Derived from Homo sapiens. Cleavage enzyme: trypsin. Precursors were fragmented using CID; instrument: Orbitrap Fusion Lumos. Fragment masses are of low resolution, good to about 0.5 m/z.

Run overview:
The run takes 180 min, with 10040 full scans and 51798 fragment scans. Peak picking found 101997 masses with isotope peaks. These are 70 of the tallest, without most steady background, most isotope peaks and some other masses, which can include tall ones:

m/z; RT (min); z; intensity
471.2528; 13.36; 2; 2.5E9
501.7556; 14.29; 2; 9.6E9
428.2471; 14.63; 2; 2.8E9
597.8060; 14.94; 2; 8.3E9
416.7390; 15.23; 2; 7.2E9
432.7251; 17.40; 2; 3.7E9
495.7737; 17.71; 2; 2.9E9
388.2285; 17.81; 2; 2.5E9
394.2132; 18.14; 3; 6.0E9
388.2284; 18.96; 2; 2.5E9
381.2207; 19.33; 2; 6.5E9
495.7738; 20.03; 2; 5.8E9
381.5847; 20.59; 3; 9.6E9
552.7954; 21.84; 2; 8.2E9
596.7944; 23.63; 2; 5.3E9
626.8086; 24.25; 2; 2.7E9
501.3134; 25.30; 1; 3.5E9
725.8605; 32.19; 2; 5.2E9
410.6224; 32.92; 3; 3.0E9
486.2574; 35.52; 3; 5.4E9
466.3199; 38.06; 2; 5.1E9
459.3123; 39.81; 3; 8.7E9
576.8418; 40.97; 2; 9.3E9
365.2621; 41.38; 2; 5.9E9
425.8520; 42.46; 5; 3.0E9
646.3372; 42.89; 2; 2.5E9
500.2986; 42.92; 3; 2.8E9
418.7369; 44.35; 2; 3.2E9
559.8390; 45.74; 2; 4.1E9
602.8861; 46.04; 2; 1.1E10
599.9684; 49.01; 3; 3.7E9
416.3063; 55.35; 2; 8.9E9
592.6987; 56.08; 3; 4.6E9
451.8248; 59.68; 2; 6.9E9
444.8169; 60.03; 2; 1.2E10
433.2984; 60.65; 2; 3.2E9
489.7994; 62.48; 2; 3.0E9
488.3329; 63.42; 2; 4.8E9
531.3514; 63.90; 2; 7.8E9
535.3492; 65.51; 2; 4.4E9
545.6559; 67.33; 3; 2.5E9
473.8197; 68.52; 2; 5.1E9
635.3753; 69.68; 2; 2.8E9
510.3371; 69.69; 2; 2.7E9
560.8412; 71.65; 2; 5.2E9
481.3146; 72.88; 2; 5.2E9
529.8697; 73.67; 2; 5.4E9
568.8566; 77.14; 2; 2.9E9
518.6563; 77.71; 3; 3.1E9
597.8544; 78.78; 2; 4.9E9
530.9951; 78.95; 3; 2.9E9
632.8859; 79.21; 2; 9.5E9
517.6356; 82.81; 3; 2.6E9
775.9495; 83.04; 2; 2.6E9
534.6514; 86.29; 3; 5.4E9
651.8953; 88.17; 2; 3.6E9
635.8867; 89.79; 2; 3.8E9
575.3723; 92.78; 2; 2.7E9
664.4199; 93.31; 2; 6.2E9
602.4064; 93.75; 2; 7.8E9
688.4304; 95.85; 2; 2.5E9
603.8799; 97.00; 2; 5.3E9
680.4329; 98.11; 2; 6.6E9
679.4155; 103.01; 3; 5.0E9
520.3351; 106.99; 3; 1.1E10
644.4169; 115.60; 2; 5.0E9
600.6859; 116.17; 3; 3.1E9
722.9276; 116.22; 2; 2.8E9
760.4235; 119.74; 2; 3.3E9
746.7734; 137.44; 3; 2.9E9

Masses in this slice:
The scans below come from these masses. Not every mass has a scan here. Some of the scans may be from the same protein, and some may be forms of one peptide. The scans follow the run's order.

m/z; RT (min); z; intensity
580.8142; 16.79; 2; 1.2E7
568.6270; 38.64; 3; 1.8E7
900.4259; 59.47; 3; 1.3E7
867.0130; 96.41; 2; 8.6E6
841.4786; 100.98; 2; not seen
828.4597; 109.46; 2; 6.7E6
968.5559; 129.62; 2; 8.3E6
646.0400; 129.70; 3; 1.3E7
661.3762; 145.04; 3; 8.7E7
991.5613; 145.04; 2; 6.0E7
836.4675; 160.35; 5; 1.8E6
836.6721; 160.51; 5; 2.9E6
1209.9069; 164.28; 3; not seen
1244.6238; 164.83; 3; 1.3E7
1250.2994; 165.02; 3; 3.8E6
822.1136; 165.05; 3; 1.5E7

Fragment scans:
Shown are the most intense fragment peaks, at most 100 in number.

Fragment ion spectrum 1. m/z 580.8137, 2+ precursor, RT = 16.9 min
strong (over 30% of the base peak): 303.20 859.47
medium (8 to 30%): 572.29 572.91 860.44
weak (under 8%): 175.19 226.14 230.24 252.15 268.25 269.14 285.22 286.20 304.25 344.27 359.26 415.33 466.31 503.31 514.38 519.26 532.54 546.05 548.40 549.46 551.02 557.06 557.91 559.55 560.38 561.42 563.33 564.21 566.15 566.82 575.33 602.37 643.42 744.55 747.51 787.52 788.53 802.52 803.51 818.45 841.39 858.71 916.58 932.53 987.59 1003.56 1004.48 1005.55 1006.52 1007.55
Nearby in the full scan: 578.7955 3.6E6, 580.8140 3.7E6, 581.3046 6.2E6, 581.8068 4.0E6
Annotated peaks: none made
Sequences that fit:
1. [TMT6plex]-EGSVGQQAR (confidence 0.70)
2. none of these (confidence 0.30)
From: FHF complex subunit HOOK-interacting protein 1A (FHIP1A, Q05DH4), if the peptide is right

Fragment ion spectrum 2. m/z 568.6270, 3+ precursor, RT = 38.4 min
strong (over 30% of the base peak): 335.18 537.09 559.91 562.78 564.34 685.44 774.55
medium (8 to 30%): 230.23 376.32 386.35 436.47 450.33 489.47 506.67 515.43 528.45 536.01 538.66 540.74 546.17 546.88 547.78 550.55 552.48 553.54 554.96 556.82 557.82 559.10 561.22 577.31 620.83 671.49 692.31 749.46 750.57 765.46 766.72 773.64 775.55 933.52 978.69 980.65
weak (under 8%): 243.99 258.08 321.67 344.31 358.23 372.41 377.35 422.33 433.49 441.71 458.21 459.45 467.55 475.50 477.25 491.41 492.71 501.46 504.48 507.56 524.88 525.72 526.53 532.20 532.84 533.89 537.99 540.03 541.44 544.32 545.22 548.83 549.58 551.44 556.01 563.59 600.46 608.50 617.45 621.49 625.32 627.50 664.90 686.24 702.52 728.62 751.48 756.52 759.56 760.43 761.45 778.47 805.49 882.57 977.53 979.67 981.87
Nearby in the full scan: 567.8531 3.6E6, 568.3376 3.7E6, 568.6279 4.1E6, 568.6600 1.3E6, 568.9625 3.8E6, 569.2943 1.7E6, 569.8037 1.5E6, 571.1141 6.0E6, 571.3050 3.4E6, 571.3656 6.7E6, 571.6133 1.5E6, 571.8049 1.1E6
Annotated peaks:
mz,ion
335.18,y2
577.31,y4
692.31,y5
805.49,y6
933.52,y7
358.23,b1
386.35,b4++
450.33,b5++
506.67,b6++
564.34,b7++
620.83,b8++
685.44,b9++
765.46,b10++
562.78,parent-H2O+++
Sequences that fit:
1. [TMT6plex]-QRQEQIDLEC[Carbamidomethyl]R (confidence 0.99)
From: Nuclear receptor corepressor 1 (NCOR1, O75376)

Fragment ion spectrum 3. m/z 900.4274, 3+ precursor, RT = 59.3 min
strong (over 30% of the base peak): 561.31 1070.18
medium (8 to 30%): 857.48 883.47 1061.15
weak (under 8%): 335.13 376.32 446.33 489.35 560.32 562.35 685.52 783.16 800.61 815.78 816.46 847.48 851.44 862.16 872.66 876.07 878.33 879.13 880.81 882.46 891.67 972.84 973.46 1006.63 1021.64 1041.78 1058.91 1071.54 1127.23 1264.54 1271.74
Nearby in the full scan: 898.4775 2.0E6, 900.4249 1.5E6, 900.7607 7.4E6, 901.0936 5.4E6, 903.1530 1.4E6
Annotated peaks:
mz,ion
560.32,y3
972.84,y18++
1021.64,y19++
1070.18,y20++
446.33,b2
561.31,b3
847.48,b14++
1061.15,y20-H2O++
562.35,b3 isotope
Sequences that fit:
1. [TMT6plex]-SEDPPGQEAGSEEEGSSASGLAK[TMT6plex] plus a sodium ion in place of a proton (+21.982 Da), site not determined (confidence 0.40)
2. none of these (confidence 0.60)
From: Clustered mitochondria protein homolog (CLUH, O75153), if the peptide is right

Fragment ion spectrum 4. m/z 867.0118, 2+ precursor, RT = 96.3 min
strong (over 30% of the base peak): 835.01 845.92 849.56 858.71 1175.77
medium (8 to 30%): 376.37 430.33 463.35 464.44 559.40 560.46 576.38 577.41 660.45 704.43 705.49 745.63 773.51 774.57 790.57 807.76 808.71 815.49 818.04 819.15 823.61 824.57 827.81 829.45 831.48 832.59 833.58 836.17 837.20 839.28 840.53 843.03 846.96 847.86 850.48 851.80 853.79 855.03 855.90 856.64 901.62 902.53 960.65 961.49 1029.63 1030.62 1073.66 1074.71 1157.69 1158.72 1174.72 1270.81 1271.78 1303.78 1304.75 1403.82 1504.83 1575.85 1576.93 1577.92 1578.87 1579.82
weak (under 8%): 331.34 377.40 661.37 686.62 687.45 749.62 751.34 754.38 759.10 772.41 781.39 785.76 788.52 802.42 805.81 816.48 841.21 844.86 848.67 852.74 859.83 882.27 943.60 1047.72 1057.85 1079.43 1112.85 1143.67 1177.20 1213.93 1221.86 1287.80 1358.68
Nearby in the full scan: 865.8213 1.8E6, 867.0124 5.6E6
Annotated peaks:
mz,ion
376.37,y1
463.35,y2
576.38,y3
704.43,y4
832.59,y5
960.65,y6
1073.66,y7
1174.72,y8
1303.78,y9
331.34,b1
430.33,b2
559.40,b3
660.45,b4
773.51,b5
901.62,b6
1029.63,b7
1157.69,b8
1270.81,b9
686.62,y4-H2O
687.45,y4-NH3
815.49,y5-NH3
943.60,y6-NH3
661.37,b4 isotope
816.48,y5-NH3 isotope
Sequences that fit:
1. [TMT6plex]-TVETLQQQLSK[TMT6plex] (confidence 0.99)
From: GRIP and coiled-coil domain-containing protein 2 (GCC2, Q8IWJ2)

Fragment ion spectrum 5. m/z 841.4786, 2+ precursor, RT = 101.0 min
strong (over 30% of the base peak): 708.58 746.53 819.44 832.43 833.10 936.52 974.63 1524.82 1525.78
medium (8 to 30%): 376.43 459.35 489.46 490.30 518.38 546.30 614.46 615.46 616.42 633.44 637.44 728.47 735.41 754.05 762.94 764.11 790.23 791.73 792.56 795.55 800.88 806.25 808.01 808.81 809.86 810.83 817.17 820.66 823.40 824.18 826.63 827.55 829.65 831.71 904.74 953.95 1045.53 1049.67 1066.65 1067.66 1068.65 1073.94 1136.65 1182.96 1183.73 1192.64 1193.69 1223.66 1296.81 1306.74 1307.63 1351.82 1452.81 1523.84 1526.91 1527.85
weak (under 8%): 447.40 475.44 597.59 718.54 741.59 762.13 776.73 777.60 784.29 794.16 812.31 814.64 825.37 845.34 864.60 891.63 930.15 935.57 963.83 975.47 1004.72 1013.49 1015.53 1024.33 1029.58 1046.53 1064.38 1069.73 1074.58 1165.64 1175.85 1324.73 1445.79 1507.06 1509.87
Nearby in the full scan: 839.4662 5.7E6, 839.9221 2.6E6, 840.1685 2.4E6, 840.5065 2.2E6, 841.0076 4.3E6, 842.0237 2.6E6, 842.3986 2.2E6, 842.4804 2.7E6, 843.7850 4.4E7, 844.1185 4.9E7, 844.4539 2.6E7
Annotated peaks:
mz,ion
376.43,y1
490.30,y2
637.44,y3
708.58,y4
936.52,y6
1049.67,y7
1136.65,y8
1223.66,y9
1351.82,y10
459.35,b2
546.30,b3
633.44,b4
746.53,b5
974.63,b7
1045.53,b8
1192.64,b9
1306.74,b10
728.47,b5-H2O
827.55,b6-H2O
518.38,a3
718.54,a5
832.43,parent-H2O++
975.47,b7 isotope
1046.53,b8 isotope
1193.69,b9 isotope
1307.63,b10 isotope
Sequences that fit:
1. [TMT6plex]-TQSSLVEAFNK[TMT6plex] (confidence 0.99)
From: Zinc finger protein 687 (ZNF687, Q8N1G0)

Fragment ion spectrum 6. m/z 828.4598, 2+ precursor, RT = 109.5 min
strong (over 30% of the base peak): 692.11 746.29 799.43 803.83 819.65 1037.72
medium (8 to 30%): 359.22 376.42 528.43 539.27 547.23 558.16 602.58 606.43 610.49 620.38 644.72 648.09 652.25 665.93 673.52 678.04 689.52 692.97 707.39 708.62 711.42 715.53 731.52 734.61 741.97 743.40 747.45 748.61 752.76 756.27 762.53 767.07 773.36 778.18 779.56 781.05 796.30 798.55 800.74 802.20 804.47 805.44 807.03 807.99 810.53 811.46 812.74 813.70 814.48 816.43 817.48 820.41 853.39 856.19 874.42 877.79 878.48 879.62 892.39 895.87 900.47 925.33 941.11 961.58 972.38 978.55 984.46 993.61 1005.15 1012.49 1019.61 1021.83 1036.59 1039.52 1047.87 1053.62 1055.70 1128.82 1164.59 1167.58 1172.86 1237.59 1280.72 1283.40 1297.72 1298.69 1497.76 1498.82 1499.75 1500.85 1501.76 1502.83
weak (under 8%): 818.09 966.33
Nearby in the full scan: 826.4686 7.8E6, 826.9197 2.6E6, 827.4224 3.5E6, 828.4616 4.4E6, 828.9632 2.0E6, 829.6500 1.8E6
Annotated peaks:
mz,ion
376.42,y1
731.52,y4
878.48,y5
1036.59,y7
1297.72,y10
359.22,b1
620.38,b4
707.39,b5
925.33,b7
1039.52,b8
1167.58,b9
1280.72,b10 or y10-NH3
819.65,parent-H2O++
879.62,y5 isotope
1298.69,y10 isotope
Sequences that fit:
1. [TMT6plex]-EGGFSAFNQLK[TMT6plex] (confidence 0.99)
From: Mitochondrial inner membrane m-AAA protease component paraplegin (SPG7, Q9UQ90)

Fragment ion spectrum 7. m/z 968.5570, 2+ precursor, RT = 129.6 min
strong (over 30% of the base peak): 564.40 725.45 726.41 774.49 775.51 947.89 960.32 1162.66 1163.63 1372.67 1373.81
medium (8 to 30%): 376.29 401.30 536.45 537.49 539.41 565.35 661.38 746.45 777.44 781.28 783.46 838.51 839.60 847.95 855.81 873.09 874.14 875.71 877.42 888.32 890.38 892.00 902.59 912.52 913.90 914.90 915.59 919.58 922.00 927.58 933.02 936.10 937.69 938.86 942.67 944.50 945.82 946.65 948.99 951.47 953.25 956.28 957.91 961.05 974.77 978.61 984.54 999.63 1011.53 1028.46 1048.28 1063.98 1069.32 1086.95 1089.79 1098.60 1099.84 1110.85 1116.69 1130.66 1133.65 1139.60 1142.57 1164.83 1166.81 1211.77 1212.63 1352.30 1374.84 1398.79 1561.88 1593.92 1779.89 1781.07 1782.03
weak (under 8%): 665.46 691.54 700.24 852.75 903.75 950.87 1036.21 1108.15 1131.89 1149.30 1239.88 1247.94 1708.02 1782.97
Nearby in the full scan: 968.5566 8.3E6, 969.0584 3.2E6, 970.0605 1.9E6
Annotated peaks:
mz,ion
376.29,y1
539.41,y2
725.45,y3
838.51,y4
937.69,y5
1162.66,y7
1372.67,y9
401.30,b2
564.40,b3
661.38,b4
774.49,b5
999.63,b7
1098.60,b8
1211.77,b9
919.58,y5-H2O
746.45,a5
Sequences that fit:
1. [TMT6plex]-NGYPIPQVIWYK[TMT6plex] (confidence 0.99)
From: Cell surface glycoprotein MUC18 (MCAM, P43121)

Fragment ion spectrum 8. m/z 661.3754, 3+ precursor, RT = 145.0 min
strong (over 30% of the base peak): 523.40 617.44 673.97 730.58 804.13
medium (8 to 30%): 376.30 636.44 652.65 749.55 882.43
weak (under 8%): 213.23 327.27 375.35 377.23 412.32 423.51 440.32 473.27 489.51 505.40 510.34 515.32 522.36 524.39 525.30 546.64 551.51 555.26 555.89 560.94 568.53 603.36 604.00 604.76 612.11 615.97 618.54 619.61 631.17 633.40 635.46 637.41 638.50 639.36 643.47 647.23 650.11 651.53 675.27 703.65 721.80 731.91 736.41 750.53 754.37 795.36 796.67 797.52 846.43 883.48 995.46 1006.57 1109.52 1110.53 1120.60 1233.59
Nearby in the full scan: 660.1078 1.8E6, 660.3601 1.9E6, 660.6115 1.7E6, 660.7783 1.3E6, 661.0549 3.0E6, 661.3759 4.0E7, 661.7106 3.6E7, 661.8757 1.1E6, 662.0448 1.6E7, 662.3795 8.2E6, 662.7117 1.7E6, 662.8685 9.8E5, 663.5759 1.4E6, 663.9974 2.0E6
Annotated peaks:
mz,ion
376.30,y1
523.40,y2
636.44,y3
749.55,y4
846.43,b6
1120.60,b8
560.94,b8++
1233.59,b9
617.44,b9++
730.58,b11++
804.13,b12++
505.40,y2-H2O
673.97,y9++ or b10++
377.23,y1 isotope
524.39,y2 isotope
637.41,y3 isotope
750.53,y4 isotope
Sequences that fit:
1. [TMT6plex]-GYDAPLC[Carbamidomethyl]NLLLFK[TMT6plex] (confidence 0.99)
From: Long-chain-fatty-acid--CoA ligase 4 (ACSL4, O60488)

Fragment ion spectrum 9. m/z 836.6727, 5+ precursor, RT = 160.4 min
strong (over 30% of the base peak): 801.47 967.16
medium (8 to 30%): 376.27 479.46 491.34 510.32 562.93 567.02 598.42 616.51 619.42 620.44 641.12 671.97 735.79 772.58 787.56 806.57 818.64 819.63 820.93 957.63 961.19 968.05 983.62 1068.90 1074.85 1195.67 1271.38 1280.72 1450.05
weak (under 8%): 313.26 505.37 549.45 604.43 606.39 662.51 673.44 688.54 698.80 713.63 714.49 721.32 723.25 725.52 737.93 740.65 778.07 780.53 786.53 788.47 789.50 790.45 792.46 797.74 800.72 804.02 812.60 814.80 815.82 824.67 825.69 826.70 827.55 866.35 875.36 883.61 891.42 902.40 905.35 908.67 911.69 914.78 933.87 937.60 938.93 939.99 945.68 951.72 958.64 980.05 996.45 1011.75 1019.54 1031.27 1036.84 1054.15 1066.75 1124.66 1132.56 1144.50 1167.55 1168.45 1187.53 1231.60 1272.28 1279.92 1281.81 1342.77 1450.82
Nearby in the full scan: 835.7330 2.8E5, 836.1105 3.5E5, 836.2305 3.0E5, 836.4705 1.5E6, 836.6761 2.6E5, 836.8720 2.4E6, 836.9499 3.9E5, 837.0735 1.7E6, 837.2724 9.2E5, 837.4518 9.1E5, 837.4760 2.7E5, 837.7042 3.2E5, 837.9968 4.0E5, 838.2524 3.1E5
Annotated peaks:
mz,ion
376.27,y1
619.42,y3
789.50,y5
957.63,y7
479.46,y7++
1280.72,y10
641.12,y10++
819.63,y11++
983.62,y22+++
606.39,b3
1019.54,b7
510.32,b7++
1132.56,b8
567.02,b8++
1231.60,b9
616.51,b9++
787.56,b12++
980.05,b15++
1271.38,b20++
1450.05,b21++
967.16,b21+++
772.58,y5-NH3
491.34,y2 or b2
620.44,y3 isotope
958.64,y7 isotope
1281.81,y10 isotope
Sequences that fit:
1. [TMT6plex]-C[Carbamidomethyl]TDEVNALVLQTQQEIIENLK[TMT6plex]PLLPAGIQDK[TMT6plex] isolated at M+1 (confidence 0.98)
From: Mitofusin-1 (MFN1, Q8IWA4)

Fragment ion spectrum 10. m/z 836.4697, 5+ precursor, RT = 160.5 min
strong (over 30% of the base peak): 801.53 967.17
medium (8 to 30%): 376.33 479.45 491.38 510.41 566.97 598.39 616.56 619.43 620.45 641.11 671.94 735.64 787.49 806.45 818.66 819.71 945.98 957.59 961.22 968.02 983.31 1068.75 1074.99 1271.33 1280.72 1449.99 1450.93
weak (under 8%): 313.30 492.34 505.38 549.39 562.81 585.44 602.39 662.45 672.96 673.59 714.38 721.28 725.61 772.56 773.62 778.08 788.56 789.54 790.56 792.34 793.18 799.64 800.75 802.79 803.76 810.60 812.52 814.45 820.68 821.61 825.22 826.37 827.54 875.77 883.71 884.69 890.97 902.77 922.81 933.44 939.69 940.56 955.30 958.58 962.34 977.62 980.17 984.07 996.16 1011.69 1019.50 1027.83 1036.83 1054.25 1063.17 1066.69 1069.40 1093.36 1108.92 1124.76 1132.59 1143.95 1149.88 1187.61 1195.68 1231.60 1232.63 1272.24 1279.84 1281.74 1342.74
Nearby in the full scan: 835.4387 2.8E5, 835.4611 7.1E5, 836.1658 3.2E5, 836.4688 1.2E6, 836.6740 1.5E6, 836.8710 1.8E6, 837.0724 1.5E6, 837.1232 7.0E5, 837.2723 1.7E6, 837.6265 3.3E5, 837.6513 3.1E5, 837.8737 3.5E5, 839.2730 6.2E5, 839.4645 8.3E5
Annotated peaks:
mz,ion
376.33,y1
491.38,y2
619.43,y3
789.54,y5
957.59,y7
479.45,y7++
1280.72,y10
641.11,y10++
819.71,y11++
945.98,y21+++
983.31,y22+++
1019.50,b7
510.41,b7++
1132.59,b8
566.97,b8++
1231.60,b9
616.56,b9++
787.49,b12++
1271.33,b20++
1449.99,b21++
967.17,b21+++
602.39,y3-NH3
806.45,a5
492.34,y2 isotope
620.45,y3 isotope
958.58,y7 isotope
1232.63,b9 isotope
1281.74,y10 isotope
Sequences that fit:
1. [TMT6plex]-C[Carbamidomethyl]TDEVNALVLQTQQEIIENLK[TMT6plex]PLLPAGIQDK[TMT6plex] (confidence 0.99)
From: Mitofusin-1 (MFN1, Q8IWA4)

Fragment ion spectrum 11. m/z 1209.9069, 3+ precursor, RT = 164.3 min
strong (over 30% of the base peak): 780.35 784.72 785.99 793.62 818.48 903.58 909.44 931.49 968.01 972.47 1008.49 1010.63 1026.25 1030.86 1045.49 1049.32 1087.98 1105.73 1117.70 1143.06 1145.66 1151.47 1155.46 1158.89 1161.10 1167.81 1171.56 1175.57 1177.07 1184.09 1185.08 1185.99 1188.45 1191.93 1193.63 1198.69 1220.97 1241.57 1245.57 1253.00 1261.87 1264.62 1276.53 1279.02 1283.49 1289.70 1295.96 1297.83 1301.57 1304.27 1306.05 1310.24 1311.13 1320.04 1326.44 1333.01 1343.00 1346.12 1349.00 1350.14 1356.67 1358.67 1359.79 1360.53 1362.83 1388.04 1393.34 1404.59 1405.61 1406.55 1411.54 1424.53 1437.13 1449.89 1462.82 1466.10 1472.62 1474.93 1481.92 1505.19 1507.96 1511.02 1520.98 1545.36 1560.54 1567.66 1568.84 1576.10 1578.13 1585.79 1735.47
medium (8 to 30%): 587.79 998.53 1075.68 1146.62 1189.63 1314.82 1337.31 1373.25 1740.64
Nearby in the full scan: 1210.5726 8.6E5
Annotated peaks:
mz,ion
780.35,y6
909.44,y7
1008.49,y8
1276.53,y10
1404.59,y12
1567.66,y13
931.49,b6
1045.49,b7
587.79,b8++
1245.57,b9
1358.67,b10
1472.62,b11
1585.79,b12
1241.57,b20++
1310.24,b21++
1359.79,b22++
1474.93,b24++
1405.61,y12 isotope
1568.84,y13 isotope
Sequences that fit:
1. [TMT6plex]-EGC[Carbamidomethyl]ELINEALNLFNNVYGAMHVETC[Carbamidomethyl]AC[Carbamidomethyl]LR isolated at M+1 (confidence 0.98)
From: Clustered mitochondria protein homolog (CLUH, O75153)

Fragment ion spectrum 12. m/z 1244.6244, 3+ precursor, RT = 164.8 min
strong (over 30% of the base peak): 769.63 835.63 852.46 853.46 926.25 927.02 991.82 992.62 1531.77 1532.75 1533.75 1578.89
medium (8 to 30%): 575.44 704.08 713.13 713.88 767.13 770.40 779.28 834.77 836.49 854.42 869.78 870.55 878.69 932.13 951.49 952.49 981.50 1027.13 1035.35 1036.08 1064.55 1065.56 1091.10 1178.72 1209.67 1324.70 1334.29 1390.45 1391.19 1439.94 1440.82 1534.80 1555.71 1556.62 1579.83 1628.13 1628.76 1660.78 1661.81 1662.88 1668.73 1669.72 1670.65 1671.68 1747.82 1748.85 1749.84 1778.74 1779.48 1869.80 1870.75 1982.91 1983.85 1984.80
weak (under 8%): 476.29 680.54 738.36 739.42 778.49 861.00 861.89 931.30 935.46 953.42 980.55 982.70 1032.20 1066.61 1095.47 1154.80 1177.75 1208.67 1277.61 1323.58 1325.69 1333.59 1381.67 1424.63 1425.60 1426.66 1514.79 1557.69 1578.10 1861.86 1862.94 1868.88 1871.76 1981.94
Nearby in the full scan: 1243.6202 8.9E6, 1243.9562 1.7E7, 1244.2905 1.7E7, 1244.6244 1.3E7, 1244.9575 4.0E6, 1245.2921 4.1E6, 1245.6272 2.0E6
Annotated peaks:
mz,ion
575.44,y5
738.36,y6
852.46,y7
951.49,y8
1064.55,y9
1177.75,y10
1532.75,y13
767.13,y13++
1661.81,y14
1748.85,y15
1861.86,y16
1669.72,y29++
980.55,b6
1095.47,b7
1208.67,b8
1323.58,b9
1424.63,b10
1555.71,b11
1668.73,b12
1868.88,b14
1981.94,b15
991.82,b15++
1035.35,b16++
1333.59,b21++
1390.45,b22++
1439.94,b23++
1628.13,b26++
1778.74,b29++
1514.79,y13-H2O
1324.70,b21-H2O++
952.49,a6
853.46,y7 isotope
1533.75,y13 isotope
1556.62,b11 isotope
1662.88,y14 isotope
1749.84,y15 isotope
1862.94,y16 isotope
Sequences that fit:
1. [TMT6plex]-YEC[Carbamidomethyl]QGLDLDTMISLLSEPQ[Deamidated]ELLVNYVSDVR isolated at M+2 (confidence 0.45)
2. [TMT6plex]-YEC[Carbamidomethyl]QGLDLDTMISLLSEPQELLVN[Deamidated]YVSDVR isolated at M+2 (confidence 0.35)
3. none of these (confidence 0.20)
From: Cell surface glycoprotein MUC18 (MCAM, P43121)

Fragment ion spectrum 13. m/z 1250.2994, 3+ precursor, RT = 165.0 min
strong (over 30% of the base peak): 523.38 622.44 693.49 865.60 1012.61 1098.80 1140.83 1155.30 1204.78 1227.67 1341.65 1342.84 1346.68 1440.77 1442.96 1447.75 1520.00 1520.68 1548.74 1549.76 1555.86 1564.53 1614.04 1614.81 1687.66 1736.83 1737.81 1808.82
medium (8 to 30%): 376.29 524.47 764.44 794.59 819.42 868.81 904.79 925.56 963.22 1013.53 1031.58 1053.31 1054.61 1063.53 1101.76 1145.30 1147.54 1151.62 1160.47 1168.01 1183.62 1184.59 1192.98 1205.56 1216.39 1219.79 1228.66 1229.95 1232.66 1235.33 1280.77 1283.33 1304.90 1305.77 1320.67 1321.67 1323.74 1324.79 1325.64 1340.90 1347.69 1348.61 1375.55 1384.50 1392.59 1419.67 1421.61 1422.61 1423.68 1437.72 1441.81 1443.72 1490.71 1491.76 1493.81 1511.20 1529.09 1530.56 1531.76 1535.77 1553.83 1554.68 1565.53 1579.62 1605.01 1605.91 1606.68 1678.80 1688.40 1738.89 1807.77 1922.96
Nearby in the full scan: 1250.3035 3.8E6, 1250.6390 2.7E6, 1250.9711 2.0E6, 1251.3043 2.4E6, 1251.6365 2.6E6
Annotated peaks:
mz,ion
376.29,y1
523.38,y2
622.44,y3
693.49,y4
764.44,y5
865.60,y6
1012.61,y7
1140.83,y8
1227.67,y9
1341.65,y10
1440.77,y11
1553.83,y12
1151.62,y19++
925.56,b6
1054.61,b7
1183.62,b8
1346.68,b9
1447.75,b10
1548.74,b11
1605.91,b12
1736.83,b13
1807.77,b14
1922.96,b15
1098.80,b17++
1155.30,b18++
1204.78,b19++
1442.96,b23++
1564.53,b26++
1614.04,b27++
1687.66,b28++
1323.74,y10-H2O
1520.00,b25-H2O++
1605.01,b27-H2O++
524.47,y2 isotope
1013.53,y7 isotope
1184.59,b8 isotope
1228.66,y9 isotope
1342.84,y10 isotope
1347.69,b9 isotope
1441.81,y11 isotope
1549.76,b11 isotope
1554.68,y12 isotope
1737.81,b13 isotope
1808.82,b14 isotope
Sequences that fit:
1. [TMT6plex]-APIDWIEEYTTGMADC[Carbamidomethyl]ILVNSQFTAAVFK[TMT6plex] (confidence 0.99)
From: Alpha-1,3/1,6-mannosyltransferase ALG2 (ALG2, Q9H553)

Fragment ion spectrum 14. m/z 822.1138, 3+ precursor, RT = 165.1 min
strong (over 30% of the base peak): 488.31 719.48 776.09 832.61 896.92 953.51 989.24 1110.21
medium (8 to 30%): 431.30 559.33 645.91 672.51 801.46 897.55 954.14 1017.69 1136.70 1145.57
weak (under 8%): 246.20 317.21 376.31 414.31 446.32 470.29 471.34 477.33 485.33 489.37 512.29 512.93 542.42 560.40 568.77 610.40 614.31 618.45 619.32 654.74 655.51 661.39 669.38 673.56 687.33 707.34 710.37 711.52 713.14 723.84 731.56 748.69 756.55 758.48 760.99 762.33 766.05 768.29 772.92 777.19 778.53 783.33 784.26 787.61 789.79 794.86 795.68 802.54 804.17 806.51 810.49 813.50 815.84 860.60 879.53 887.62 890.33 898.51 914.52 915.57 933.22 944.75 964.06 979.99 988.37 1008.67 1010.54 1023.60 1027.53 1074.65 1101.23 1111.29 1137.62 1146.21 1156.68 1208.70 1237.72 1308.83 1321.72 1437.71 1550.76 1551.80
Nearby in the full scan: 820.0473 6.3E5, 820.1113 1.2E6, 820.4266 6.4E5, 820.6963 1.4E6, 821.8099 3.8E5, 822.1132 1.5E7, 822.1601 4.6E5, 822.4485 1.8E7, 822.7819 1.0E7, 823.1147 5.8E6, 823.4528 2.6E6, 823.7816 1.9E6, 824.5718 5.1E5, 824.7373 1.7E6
Annotated peaks:
mz,ion
317.21,y3
431.30,y4
488.31,y5
559.33,y6
672.51,y7
801.46,y8
914.52,y9
1027.53,y10
1156.68,y11
618.45,b4
860.60,b6
1023.60,b7
1136.70,b8
1237.72,b9
1308.83,b10
1437.71,b11
719.48,b11++
1550.76,b12
776.09,b12++
832.61,b13++
896.92,b14++
953.51,b15++
989.24,b16++
1017.69,b17++
1074.65,b18++
1110.21,b19++
1145.57,b20++
470.29,y5-H2O
471.34,y5-NH3
645.91,b10-H2O++
710.37,b11-H2O++
1101.23,b19-H2O++
489.37,y5 isotope
560.40,y6 isotope
673.56,y7 isotope
802.54,y8 isotope
915.57,y9 isotope
1137.62,b8 isotope
1551.80,b12 isotope
Sequences that fit:
1. [TMT6plex]-M[Oxidation]AAVLEYLTAEILELAGNAAR (confidence 0.99)
From: Histone H2A type 2-A (H2AC18, Q6FI13) (or a close relative)

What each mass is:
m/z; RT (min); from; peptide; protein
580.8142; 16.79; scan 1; [TMT6plex]-EGSVGQQAR (uncertain); FHIP1A, if the peptide is right
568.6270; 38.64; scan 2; [TMT6plex]-QRQEQIDLEC[Carbamidomethyl]R; NCOR1
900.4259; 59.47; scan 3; [TMT6plex]-SEDPPGQEAGSEEEGSSASGLAK[TMT6plex] + a sodium ion in place of a proton (+21.982 Da) (site open) (only a guess); CLUH, if the peptide is right
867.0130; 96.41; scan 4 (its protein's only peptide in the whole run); [TMT6plex]-TVETLQQQLSK[TMT6plex]; GCC2 (rests on one peptide)
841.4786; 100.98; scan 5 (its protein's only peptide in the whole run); [TMT6plex]-TQSSLVEAFNK[TMT6plex]; ZNF687 (rests on one peptide)
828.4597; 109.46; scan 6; [TMT6plex]-EGGFSAFNQLK[TMT6plex]; SPG7
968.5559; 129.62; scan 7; [TMT6plex]-NGYPIPQVIWYK[TMT6plex]; MCAM
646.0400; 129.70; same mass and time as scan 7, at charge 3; [TMT6plex]-NGYPIPQVIWYK[TMT6plex]; MCAM
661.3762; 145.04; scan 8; [TMT6plex]-GYDAPLC[Carbamidomethyl]NLLLFK[TMT6plex]; ACSL4
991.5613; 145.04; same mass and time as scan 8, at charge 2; [TMT6plex]-GYDAPLC[Carbamidomethyl]NLLLFK[TMT6plex]; ACSL4
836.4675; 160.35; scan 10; [TMT6plex]-C[Carbamidomethyl]TDEVNALVLQTQQEIIENLK[TMT6plex]PLLPAGIQDK[TMT6plex]; MFN1
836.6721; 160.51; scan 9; [TMT6plex]-C[Carbamidomethyl]TDEVNALVLQTQQEIIENLK[TMT6plex]PLLPAGIQDK[TMT6plex] isolated at M+1; MFN1
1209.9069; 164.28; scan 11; [TMT6plex]-EGC[Carbamidomethyl]ELINEALNLFNNVYGAMHVETC[Carbamidomethyl]AC[Carbamidomethyl]LR isolated at M+1; CLUH
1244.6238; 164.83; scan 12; [TMT6plex]-YEC[Carbamidomethyl]QGLDLDTMISLLSEPQ[Deamidated]ELLVNYVSDVR isolated at M+2 (uncertain); MCAM
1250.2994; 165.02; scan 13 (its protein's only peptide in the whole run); [TMT6plex]-APIDWIEEYTTGMADC[Carbamidomethyl]ILVNSQFTAAVFK[TMT6plex]; ALG2 (rests on one peptide)
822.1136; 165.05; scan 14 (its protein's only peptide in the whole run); [TMT6plex]-M[Oxidation]AAVLEYLTAEILELAGNAAR; H2AC18 (or a close relative) (rests on one peptide)

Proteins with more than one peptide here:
- Scans 7 and 12: 2 peptides of Cell surface glycoprotein MUC18 (MCAM, P43121). These scans cover residues 165-176 and 318-347 of its 646 residues.